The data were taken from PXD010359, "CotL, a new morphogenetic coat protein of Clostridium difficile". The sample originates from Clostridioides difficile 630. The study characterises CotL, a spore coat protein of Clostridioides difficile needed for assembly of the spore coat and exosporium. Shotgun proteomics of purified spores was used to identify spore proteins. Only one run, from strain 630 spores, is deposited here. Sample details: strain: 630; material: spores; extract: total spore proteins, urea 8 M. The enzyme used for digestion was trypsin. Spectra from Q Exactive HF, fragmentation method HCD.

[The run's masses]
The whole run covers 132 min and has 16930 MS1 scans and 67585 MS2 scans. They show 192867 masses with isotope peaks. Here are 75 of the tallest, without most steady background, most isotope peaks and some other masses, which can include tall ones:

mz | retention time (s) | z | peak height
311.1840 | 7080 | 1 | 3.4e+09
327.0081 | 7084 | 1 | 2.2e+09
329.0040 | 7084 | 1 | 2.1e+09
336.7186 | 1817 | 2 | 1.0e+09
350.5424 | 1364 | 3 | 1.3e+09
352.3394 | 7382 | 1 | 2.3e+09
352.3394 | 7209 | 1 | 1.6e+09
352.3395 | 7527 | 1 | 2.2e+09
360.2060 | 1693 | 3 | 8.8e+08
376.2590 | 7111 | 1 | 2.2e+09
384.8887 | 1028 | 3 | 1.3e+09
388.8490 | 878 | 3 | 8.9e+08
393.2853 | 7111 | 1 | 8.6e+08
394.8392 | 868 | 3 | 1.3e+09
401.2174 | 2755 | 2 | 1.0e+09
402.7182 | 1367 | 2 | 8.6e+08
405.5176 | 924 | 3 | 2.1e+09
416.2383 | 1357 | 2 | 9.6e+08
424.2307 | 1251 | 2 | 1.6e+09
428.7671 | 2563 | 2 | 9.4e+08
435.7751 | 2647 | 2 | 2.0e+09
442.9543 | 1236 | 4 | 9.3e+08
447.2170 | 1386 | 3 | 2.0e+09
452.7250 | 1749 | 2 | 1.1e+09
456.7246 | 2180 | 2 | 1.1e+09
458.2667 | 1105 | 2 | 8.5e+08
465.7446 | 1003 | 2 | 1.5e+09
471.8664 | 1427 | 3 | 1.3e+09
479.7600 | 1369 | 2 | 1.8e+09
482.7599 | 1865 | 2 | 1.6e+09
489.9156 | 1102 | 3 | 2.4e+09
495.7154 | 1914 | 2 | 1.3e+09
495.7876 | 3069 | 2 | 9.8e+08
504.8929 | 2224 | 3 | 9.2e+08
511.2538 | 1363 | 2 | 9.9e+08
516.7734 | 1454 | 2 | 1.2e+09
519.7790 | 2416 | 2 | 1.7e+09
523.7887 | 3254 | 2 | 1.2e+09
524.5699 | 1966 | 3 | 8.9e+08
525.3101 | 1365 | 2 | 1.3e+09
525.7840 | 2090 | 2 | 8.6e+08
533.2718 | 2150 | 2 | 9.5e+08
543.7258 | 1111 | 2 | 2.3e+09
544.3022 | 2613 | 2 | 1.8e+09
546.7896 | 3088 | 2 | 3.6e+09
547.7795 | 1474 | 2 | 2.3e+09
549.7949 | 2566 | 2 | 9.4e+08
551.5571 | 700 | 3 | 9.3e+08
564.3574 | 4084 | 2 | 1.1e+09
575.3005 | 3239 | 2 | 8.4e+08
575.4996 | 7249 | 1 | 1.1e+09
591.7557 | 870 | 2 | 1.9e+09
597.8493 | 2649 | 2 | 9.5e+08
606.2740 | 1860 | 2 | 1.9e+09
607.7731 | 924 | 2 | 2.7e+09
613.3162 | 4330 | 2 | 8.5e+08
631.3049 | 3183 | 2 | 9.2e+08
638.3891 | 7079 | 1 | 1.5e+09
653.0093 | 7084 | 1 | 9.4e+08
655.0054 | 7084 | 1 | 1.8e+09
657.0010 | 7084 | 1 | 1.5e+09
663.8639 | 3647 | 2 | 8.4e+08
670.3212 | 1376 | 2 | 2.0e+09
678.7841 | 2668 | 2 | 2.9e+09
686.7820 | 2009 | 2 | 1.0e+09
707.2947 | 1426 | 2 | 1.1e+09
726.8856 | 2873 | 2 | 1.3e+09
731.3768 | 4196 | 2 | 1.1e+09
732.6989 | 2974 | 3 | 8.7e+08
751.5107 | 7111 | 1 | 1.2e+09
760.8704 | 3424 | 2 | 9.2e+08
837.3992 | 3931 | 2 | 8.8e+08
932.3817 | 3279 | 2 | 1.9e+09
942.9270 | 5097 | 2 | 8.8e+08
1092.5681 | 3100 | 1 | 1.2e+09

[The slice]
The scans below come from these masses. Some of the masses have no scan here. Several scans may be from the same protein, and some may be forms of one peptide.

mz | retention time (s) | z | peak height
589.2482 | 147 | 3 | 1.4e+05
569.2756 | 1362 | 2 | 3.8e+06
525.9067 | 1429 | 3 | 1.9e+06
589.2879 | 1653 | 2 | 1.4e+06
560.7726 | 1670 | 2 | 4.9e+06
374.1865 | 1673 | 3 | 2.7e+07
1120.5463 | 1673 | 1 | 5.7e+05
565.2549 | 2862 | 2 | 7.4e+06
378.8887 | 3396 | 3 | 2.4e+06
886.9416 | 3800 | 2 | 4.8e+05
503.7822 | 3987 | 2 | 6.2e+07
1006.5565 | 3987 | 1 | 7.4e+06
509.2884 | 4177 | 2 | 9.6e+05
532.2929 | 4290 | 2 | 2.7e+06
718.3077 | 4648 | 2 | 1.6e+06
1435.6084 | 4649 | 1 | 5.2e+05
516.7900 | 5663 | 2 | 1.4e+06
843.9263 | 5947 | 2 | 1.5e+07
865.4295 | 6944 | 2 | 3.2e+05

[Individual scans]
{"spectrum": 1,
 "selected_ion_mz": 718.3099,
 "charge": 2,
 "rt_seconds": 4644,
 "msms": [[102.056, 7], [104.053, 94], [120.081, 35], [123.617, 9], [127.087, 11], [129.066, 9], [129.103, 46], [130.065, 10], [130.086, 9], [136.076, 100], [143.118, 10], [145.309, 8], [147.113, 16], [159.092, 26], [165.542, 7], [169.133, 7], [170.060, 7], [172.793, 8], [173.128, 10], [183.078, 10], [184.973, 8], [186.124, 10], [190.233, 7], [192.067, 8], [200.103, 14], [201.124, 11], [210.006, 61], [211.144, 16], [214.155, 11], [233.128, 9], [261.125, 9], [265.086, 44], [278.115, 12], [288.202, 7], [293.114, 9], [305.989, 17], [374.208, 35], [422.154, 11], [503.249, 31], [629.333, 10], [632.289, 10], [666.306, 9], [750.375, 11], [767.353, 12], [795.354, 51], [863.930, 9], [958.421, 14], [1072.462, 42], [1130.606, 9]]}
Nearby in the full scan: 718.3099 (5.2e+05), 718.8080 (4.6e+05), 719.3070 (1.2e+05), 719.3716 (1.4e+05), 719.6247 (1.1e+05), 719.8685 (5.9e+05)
Top hit: YPLYEEYNVMD
Reliability: 85%
Protein: Serine hydroxymethyltransferase (glyA, Q183G0)
Fragment annotation:
265.086 → y2
261.125 → b2
374.208 → b3
666.306 → b5
795.354 → b6
958.421 → b7
1072.462 → b8
233.128 → a2
211.144 → int PL
278.115 → int YN
293.114 → int YE
422.154 → int YEE
503.249 → int PLYE
102.056 → imm(E)
104.053 → imm(M)
136.076 → imm(Y)

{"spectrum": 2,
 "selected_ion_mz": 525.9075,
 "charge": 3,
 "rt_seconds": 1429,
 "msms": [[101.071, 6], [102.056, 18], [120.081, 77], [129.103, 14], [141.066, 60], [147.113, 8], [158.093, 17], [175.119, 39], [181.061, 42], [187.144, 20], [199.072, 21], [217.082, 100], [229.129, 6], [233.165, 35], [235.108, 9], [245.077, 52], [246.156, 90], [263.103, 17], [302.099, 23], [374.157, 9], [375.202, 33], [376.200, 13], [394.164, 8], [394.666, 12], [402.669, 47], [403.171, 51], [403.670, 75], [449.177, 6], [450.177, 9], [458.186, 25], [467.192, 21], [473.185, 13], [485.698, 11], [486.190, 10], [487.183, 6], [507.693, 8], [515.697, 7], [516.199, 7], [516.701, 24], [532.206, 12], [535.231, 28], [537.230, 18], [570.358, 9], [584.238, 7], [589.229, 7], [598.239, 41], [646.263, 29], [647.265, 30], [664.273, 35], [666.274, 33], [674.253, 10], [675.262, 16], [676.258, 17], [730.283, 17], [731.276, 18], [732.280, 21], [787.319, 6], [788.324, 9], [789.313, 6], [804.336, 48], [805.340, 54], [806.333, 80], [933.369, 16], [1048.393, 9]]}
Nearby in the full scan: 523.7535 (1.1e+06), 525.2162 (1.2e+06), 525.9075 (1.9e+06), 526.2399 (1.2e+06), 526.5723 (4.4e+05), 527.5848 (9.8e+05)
Top hit: not identified

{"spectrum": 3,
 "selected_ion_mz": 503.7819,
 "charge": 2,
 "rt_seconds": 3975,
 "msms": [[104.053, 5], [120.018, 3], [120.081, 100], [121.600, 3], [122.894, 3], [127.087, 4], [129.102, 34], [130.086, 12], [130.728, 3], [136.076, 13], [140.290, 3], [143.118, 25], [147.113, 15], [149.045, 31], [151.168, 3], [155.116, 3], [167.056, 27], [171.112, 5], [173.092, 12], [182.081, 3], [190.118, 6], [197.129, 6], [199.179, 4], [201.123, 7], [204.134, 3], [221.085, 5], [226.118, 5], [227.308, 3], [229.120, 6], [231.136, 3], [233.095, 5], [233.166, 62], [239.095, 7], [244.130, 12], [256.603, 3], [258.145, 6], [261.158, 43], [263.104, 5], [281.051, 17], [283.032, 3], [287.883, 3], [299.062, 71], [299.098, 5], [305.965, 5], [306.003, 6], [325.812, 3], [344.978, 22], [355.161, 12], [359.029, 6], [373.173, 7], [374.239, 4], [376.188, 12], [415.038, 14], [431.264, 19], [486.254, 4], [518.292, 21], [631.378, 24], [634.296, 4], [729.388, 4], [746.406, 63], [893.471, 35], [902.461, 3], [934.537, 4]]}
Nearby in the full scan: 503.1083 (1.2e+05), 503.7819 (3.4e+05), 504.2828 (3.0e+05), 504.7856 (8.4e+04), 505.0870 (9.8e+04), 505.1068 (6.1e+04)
Top hit: IFDLSGLNK
Reliability: 99%
Protein: Anti-sigma F factor antagonist (spoIIAA, Q189W5)
Fragment annotation:
147.113 → y1
374.239 → y3
431.264 → y4
518.292 → y5
631.378 → y6
893.471 → y8
261.158 → b2
376.188 → b3
746.406 → b7
129.102 → y1-H2O
130.086 → y1-NH3
244.130 → y2-NH3
729.388 → y7-NH3
233.166 → a2
143.118 → int GL-CO
171.112 → int GL
201.123 → int LS
258.145 → int LSG
263.104 → int FD
373.173 → int DLSG
120.081 → imm(F)

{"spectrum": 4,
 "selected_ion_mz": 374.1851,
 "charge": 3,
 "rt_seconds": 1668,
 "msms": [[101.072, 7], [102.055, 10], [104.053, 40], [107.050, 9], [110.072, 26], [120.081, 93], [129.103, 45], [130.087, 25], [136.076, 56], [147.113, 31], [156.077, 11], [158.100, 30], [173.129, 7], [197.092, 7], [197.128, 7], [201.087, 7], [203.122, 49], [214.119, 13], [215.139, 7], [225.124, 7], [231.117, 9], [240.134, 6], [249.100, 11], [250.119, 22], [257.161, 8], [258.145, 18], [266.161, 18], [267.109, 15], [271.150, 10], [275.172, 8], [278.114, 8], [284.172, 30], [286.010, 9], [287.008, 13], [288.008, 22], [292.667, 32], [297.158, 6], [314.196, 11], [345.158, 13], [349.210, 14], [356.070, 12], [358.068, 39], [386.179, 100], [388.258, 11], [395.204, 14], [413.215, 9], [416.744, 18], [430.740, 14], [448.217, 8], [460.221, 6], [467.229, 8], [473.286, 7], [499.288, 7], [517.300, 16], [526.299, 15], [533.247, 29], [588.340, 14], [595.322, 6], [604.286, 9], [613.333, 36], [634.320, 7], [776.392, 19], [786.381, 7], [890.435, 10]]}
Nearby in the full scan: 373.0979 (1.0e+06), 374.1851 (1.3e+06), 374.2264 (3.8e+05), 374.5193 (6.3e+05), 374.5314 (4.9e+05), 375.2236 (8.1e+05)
Top hit: MVNYSLEHK
Reliability: 99%
Protein: Anti-sigma F factor antagonist (spoIIAA, Q189W5)
Fragment annotation:
147.113 → y1
284.172 → y2
413.215 → y3
526.299 → y4
613.333 → y5
776.392 → y6
890.435 → y7
231.117 → b2
345.158 → b3
129.103 → y1-H2O
130.087 → y1-NH3
266.161 → y2-H2O
395.204 → y3-H2O
595.322 → y5-H2O
203.122 → a2
467.229 → int SLEH
102.055 → imm(E)
104.053 → imm(M)
110.072 → imm(H)
136.076 → imm(Y)
Another precursor seems to contribute: RNDFAELQK (3+, m/z 374.20): b2 271.150, y2 275.172, b3 386.179, y3 388.258, y4 517.300, b4 533.247, y5 588.340, b5 604.286

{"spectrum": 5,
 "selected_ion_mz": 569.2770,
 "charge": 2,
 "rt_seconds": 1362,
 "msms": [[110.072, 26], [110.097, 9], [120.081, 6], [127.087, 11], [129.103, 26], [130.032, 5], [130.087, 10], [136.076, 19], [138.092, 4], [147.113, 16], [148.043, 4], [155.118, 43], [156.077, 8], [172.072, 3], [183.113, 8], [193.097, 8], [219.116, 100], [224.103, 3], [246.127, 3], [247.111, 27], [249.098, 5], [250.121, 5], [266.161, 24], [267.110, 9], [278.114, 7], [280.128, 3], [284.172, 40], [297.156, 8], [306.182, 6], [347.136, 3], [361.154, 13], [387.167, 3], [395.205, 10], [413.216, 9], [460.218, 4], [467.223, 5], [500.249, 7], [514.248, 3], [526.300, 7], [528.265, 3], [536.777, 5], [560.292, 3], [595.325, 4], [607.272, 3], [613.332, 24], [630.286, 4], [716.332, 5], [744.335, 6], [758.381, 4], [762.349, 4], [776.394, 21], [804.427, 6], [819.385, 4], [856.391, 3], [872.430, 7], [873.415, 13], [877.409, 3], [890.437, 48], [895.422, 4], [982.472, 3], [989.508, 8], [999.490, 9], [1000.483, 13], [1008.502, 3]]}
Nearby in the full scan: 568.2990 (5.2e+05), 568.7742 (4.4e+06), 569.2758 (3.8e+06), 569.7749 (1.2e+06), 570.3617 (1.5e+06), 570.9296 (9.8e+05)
Top hit: M(ox)VNYSLEHK isolated at M+1
Reliability: 99%
Protein: Anti-sigma F factor antagonist (spoIIAA, Q189W5)
Fragment annotation:
147.113 → y1
284.172 → y2
413.216 → y3
526.300 → y4
613.332 → y5
776.394 → y6
890.437 → y7
989.508 → y8
247.111 → b2
361.154 → b3
129.103 → y1-H2O
130.087 → y1-NH3
266.161 → y2-H2O
395.205 → y3-H2O
595.325 → y5-H2O
758.381 → y6-H2O
872.430 → y7-H2O
873.415 → y7-NH3
183.113 → b2-CH4SO
297.156 → b3-CH4SO
460.218 → b4-CH4SO
219.116 → a2
536.777 → parent-CH4SO²⁺
249.098 → int EH-H2O
250.121 → int NY-CO
267.110 → int EH
278.114 → int NY
467.223 → int SLEH
110.072 → imm(H)
136.076 → imm(Y)

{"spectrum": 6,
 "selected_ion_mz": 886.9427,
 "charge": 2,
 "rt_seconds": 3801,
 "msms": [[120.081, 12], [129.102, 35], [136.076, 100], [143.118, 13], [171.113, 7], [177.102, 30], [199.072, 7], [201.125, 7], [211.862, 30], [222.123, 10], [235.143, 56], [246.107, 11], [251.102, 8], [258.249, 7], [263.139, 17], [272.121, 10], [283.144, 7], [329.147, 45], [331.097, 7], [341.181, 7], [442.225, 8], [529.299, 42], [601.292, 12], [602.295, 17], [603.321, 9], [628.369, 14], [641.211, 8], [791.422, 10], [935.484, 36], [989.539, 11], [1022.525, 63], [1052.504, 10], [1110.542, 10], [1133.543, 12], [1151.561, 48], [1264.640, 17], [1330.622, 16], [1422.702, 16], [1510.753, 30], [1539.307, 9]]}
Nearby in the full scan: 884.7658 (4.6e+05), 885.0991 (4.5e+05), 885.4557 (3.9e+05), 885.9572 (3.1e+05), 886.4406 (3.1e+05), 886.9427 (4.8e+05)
Top hit: no peptide assigned

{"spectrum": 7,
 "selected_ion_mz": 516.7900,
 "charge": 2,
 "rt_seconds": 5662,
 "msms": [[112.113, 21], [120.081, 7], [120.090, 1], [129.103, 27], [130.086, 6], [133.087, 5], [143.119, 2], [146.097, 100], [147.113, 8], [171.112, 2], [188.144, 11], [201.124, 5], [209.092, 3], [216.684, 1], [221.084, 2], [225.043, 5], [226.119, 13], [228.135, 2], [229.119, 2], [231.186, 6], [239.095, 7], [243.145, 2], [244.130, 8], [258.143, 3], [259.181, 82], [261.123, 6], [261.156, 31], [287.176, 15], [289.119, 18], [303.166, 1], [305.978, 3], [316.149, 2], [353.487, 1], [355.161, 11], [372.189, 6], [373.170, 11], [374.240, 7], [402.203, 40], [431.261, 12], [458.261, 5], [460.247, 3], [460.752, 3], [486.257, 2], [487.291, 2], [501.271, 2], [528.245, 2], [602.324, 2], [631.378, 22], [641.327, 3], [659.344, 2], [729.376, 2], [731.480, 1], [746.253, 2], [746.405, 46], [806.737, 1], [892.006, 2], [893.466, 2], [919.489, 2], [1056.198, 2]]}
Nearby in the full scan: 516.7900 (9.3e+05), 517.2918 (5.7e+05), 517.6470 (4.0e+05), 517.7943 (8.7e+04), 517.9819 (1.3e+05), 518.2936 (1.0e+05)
Against scan 3, this peptide measures about 26.02 Da heavier. The peaks in common include that scan's y1, y3, y4, y6 and y8. Shifted by that mass: that scan's b2 to 287.176, b3 to 402.203.
Top hit: (+26)-IFDLSGLNK
Reliability: 75%
Protein: Anti-sigma F factor antagonist (spoIIAA, Q189W5), if the peptide is right
Fragment annotation:
147.113 → y1
261.156 → y2
374.240 → y3
431.261 → y4
631.378 → y6
746.405 → y7
893.466 → y8
287.176 → b2
402.203 → b3
602.324 → b5
659.344 → b6
129.103 → y1-H2O
130.086 → y1-NH3
243.145 → y2-H2O
244.130 → y2-NH3
501.271 → y5-NH3
729.376 → y7-NH3
641.327 → b6-H2O
112.113 → a1
259.181 → a2
143.119 → int GL-CO
171.112 → int GL
201.124 → int LS
228.135 → int LN
229.119 → int DL
258.143 → int LSG
316.149 → int DLS
372.189 → int SGLN
373.170 → int DLSG
120.081 → imm(F)

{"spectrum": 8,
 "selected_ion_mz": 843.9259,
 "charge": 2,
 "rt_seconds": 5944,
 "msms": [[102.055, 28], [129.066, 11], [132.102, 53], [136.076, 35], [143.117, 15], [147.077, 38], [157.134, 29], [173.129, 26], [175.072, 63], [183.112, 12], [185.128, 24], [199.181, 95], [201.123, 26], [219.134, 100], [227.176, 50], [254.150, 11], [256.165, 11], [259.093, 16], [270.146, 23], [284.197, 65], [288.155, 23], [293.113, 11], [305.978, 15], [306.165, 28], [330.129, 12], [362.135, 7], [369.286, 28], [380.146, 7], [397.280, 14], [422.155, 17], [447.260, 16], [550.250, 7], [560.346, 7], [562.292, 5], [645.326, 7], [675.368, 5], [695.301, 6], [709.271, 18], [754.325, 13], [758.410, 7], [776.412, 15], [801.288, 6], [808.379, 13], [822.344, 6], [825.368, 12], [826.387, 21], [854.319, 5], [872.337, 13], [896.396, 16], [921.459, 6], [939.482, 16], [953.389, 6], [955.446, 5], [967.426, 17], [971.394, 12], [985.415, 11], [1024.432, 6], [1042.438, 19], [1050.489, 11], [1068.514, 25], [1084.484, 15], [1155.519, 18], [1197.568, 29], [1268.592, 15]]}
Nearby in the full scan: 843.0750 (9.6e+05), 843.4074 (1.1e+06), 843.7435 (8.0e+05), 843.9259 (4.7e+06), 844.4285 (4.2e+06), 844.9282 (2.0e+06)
Top hit: IIGIYDTYEEALSSL
Reliability: 99%
Protein: Anti-sigma F factor antagonist (spoIIAA, Q189W5)
Fragment annotation:
132.102 → y1
219.134 → y2
306.165 → y3
227.176 → b2
284.197 → b3
397.280 → b4
560.346 → b5
675.368 → b6
776.412 → b7
939.482 → b8
1068.514 → b9
1197.568 → b10
1268.592 → b11
201.123 → y2-H2O
288.155 → y3-H2O
758.410 → b7-H2O
921.459 → b8-H2O
199.181 → a2
369.286 → a4
147.077 → int SS-CO
157.134 → int AL-CO
175.072 → int SS
185.128 → int AL
259.093 → int EE
293.113 → int YE
330.129 → int EEA
362.135 → int YDT-H2O
380.146 → int YDT
422.155 → int YEE
447.260 → int IGIY
102.055 → imm(E)
136.076 → imm(Y)

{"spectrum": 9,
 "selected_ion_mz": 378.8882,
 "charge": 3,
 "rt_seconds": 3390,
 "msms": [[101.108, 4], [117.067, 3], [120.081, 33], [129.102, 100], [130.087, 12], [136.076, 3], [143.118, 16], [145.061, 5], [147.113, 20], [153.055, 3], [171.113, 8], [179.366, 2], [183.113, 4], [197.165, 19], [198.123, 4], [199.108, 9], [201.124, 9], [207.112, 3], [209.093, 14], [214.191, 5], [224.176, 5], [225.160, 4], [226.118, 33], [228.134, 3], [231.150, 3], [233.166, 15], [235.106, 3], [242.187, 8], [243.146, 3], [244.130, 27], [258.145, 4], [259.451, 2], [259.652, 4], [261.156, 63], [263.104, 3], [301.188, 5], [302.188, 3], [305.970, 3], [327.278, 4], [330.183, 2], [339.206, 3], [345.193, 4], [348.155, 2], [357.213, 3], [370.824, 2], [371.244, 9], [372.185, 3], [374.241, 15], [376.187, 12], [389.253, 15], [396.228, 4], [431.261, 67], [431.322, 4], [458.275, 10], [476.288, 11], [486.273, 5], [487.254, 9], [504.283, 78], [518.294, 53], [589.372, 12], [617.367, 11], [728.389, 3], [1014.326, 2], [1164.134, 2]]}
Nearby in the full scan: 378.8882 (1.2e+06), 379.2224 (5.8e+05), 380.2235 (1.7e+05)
Compared with scan 3, this peptide measures about 128.09 Da heavier. Recurring here: that scan's y1, y3, y4 and y5. Shifted by that mass: scan 3's b2 to 389.253 (b3 here), b3 to 504.283 (b4 here).
Top hit: KIFDLSGLNK
Reliability: 99%
Protein: Anti-sigma F factor antagonist (spoIIAA, Q189W5)
Fragment annotation:
147.113 → y1
261.156 → y2
374.241 → y3
431.261 → y4
518.294 → y5
259.652 → y5²⁺
242.187 → b2
389.253 → b3
504.283 → b4
617.367 → b5
129.102 → y1-H2O
130.087 → y1-NH3
243.146 → y2-H2O
244.130 → y2-NH3
357.213 → y3-NH3
728.389 → y7-H2O
224.176 → b2-H2O
225.160 → b2-NH3
371.244 → b3-H2O
486.273 → b4-H2O
487.254 → b4-NH3
101.108 → a1
214.191 → a2
476.288 → a4
589.372 → a5
117.067 → int SG-CO
143.118 → int GL-CO
145.061 → int SG
171.113 → int GL
183.113 → int LS-H2O
201.124 → int LS
228.134 → int LN
235.106 → int FD-CO
258.145 → int LSG
263.104 → int FD
376.187 → int IFD
120.081 → imm(F)

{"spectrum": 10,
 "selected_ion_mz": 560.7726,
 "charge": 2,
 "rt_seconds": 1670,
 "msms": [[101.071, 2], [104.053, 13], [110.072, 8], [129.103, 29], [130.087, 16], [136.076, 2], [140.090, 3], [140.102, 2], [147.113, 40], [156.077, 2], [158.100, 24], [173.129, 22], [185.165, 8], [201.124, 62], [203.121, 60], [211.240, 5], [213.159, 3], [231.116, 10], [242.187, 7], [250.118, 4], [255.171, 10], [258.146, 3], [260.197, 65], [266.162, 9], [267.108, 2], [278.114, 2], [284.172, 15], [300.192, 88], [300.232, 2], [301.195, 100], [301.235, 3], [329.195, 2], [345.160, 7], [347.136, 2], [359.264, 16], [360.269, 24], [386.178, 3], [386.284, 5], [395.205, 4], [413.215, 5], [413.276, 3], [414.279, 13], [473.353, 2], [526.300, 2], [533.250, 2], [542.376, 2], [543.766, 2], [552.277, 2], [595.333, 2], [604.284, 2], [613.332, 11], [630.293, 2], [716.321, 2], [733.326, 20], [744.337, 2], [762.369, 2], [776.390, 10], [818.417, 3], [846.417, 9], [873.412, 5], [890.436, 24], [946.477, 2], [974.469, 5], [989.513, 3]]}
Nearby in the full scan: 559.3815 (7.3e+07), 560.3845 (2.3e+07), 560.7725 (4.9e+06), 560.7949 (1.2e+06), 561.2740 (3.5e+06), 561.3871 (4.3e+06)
Same neutral mass as scan 4, at another charge and at about the same time. Recurring here: scan 4's b3, y1, y2, y3, y4, y5, y6 and y7.
Top hit: MVNYSLEHK
Reliability: 90%
Protein: Anti-sigma F factor antagonist (spoIIAA, Q189W5)
Fragment annotation:
147.113 → y1
284.172 → y2
413.215 → y3
526.300 → y4
613.332 → y5
776.390 → y6
890.436 → y7
989.513 → y8
231.116 → b2
345.160 → b3
129.103 → y1-H2O
130.087 → y1-NH3
266.162 → y2-H2O
395.205 → y3-H2O
873.412 → y7-NH3
203.121 → a2
104.053 → imm(M)
110.072 → imm(H)
136.076 → imm(Y)

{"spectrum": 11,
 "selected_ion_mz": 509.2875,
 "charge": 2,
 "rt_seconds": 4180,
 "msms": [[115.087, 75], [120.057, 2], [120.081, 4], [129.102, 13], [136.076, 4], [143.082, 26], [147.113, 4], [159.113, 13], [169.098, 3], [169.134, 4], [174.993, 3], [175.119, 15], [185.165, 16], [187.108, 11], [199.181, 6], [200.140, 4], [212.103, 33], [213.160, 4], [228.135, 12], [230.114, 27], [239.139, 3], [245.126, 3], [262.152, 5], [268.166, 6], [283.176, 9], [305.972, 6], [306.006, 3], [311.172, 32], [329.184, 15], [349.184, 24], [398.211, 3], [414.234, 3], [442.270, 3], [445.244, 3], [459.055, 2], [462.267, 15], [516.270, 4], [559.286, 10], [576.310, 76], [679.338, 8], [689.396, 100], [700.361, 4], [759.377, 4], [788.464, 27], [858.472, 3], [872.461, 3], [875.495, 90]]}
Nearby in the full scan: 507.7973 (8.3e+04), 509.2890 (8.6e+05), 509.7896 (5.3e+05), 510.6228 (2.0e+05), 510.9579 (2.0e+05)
Top hit: (carb)-VSVINISSR
Reliability: 85%
Protein: Anti-sigma F factor antagonist (spoIIAA, Q189W5)
Fragment annotation:
175.119 → y1
262.152 → y2
349.184 → y3
462.267 → y4
576.310 → y5
689.396 → y6
788.464 → y7
875.495 → y8
143.082 → b1
230.114 → b2
329.184 → b3
442.270 → b4
245.126 → y2-NH3
445.244 → y4-NH3
559.286 → y5-NH3
858.472 → y8-NH3
212.103 → b2-H2O
311.172 → b3-H2O
115.087 → a1
159.113 → int SV-CO
169.098 → int SV-H2O
185.165 → int VI-CO
187.108 → int SV
200.140 → int IN-CO
213.160 → int VI
228.135 → int IN
414.234 → int SVIN

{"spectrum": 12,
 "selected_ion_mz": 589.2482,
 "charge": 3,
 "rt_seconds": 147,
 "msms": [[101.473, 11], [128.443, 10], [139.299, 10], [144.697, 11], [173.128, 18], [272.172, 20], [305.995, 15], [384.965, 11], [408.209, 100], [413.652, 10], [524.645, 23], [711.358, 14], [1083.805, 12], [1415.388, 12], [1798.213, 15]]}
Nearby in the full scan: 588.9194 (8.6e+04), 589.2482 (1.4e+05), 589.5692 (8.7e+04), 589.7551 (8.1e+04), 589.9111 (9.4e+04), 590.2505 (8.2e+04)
Top hit: none found

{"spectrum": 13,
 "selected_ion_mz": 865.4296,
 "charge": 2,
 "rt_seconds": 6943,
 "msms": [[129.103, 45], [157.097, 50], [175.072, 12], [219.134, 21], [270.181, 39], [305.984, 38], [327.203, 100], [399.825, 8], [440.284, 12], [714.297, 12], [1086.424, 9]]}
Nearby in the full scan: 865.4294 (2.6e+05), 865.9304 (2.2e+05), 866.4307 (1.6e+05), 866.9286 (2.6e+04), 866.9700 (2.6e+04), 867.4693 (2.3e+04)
Top hit: (carb)-IIGIYDTYEEALSSL
Reliability: 40%
Protein: Anti-sigma F factor antagonist (spoIIAA, Q189W5), if the peptide is right
Fragment annotation:
219.134 → y2
157.097 → b1
270.181 → b2
327.203 → b3
440.284 → b4
129.103 → a1
175.072 → int SS

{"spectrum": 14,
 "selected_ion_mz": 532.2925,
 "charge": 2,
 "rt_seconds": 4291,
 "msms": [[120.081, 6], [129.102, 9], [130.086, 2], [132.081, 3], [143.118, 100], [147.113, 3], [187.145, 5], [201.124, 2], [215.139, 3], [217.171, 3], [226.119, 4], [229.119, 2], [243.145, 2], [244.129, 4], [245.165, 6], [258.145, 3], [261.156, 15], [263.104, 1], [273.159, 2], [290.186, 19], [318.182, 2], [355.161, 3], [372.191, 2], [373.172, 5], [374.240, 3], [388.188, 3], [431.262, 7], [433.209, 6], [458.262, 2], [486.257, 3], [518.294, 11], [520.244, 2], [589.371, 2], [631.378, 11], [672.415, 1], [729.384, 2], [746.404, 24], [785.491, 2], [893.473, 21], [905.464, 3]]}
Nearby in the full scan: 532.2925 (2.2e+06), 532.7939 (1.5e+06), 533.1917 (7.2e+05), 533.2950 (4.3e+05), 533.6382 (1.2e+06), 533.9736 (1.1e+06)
Against scan 3, the neutral mass is about 57.02 Da heavier. The peaks in common include scan 3's y1, y3, y4, y5, y6 and y8. Shifted by that mass: scan 3's b2 to 318.182, b3 to 433.209.
Top hit: (cam)-IFDLSGLNK
Reliability: 85%
Protein: Anti-sigma F factor antagonist (spoIIAA, Q189W5)
Fragment annotation:
147.113 → y1
261.156 → y2
374.240 → y3
431.262 → y4
518.294 → y5
631.378 → y6
746.404 → y7
893.473 → y8
318.182 → b2
433.209 → b3
129.102 → y1-H2O
130.086 → y1-NH3
243.145 → y2-H2O
244.129 → y2-NH3
729.384 → y7-NH3
143.118 → a1
290.186 → a2
201.124 → int LS
229.119 → int DL
258.145 → int LSG
263.104 → int FD
372.191 → int SGLN
373.172 → int DLSG
120.081 → imm(F)

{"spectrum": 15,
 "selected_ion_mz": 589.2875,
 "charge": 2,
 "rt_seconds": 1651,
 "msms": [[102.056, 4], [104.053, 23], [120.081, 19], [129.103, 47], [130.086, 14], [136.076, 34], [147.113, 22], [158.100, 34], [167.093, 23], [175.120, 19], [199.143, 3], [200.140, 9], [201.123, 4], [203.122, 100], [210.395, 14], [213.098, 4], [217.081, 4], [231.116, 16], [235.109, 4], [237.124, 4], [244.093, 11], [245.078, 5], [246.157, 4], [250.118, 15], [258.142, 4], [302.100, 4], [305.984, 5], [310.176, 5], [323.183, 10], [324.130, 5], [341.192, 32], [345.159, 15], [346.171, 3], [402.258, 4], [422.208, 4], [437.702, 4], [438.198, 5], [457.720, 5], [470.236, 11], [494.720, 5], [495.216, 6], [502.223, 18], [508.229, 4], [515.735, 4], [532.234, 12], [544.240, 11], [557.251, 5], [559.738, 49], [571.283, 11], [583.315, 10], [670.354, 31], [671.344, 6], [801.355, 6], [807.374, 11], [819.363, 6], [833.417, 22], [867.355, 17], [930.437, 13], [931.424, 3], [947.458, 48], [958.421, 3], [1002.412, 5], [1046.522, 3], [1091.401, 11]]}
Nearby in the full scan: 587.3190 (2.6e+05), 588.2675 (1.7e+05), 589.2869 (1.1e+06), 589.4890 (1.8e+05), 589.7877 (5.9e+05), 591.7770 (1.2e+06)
Against scan 4, the neutral mass is about 57.03 Da heavier. Shared peaks include that scan's b2, b3 and y1. Moved by the same mass: scan 4's y2 to 341.192, y3 to 470.236, y4 to 583.315, y5 to 670.354, y6 to 833.417.
Top hit: MVNYSLEH(cam)K
Reliability: 75%
Protein: Anti-sigma F factor antagonist (spoIIAA, Q189W5), if the peptide is right
Fragment annotation:
147.113 → y1
341.192 → y2
470.236 → y3
583.315 → y4
670.354 → y5
833.417 → y6
947.458 → y7
1046.522 → y8
231.116 → b2
345.159 → b3
508.229 → b4
129.103 → y1-H2O
130.086 → y1-NH3
323.183 → y2-H2O
930.437 → y7-NH3
819.363 → b7-H2O
203.122 → a2
201.123 → int SL
324.130 → int EH(cam)
102.056 → imm(E)
104.053 → imm(M)
136.076 → imm(Y)

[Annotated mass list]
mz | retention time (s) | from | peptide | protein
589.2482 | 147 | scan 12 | no label | -
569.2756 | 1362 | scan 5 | M(ox)VNYSLEHK isolated at M+1 | spoIIAA
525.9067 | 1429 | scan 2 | no label | -
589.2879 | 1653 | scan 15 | MVNYSLEH(cam)K (uncertain) | spoIIAA, if the peptide is right
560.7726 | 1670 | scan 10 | MVNYSLEHK | spoIIAA
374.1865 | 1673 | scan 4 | MVNYSLEHK | spoIIAA
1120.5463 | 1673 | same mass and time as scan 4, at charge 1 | MVNYSLEHK | spoIIAA
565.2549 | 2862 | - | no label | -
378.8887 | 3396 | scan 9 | KIFDLSGLNK | spoIIAA
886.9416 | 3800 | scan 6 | no label | -
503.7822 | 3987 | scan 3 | IFDLSGLNK | spoIIAA
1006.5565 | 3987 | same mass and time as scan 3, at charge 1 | IFDLSGLNK | spoIIAA
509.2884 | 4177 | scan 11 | (carb)-VSVINISSR | spoIIAA
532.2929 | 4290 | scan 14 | (cam)-IFDLSGLNK | spoIIAA
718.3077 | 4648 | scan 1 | YPLYEEYNVMD | glyA
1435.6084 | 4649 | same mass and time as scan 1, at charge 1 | YPLYEEYNVMD | glyA
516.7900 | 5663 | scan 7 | (+26)-IFDLSGLNK (uncertain) | spoIIAA, if the peptide is right
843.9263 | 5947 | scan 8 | IIGIYDTYEEALSSL | spoIIAA
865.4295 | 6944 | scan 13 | (carb)-IIGIYDTYEEALSSL (only a guess) | spoIIAA, if the peptide is right

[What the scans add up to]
- Scans 3, 4, 5, 8, 9, 10, 11 and 14: 5 peptides of Anti-sigma F factor antagonist (spoIIAA, Q189W5). These scans cover residues 1-9, 76-84 and 87-111 of its 111 residues. Scans 7, 13 and 15 may belong here too.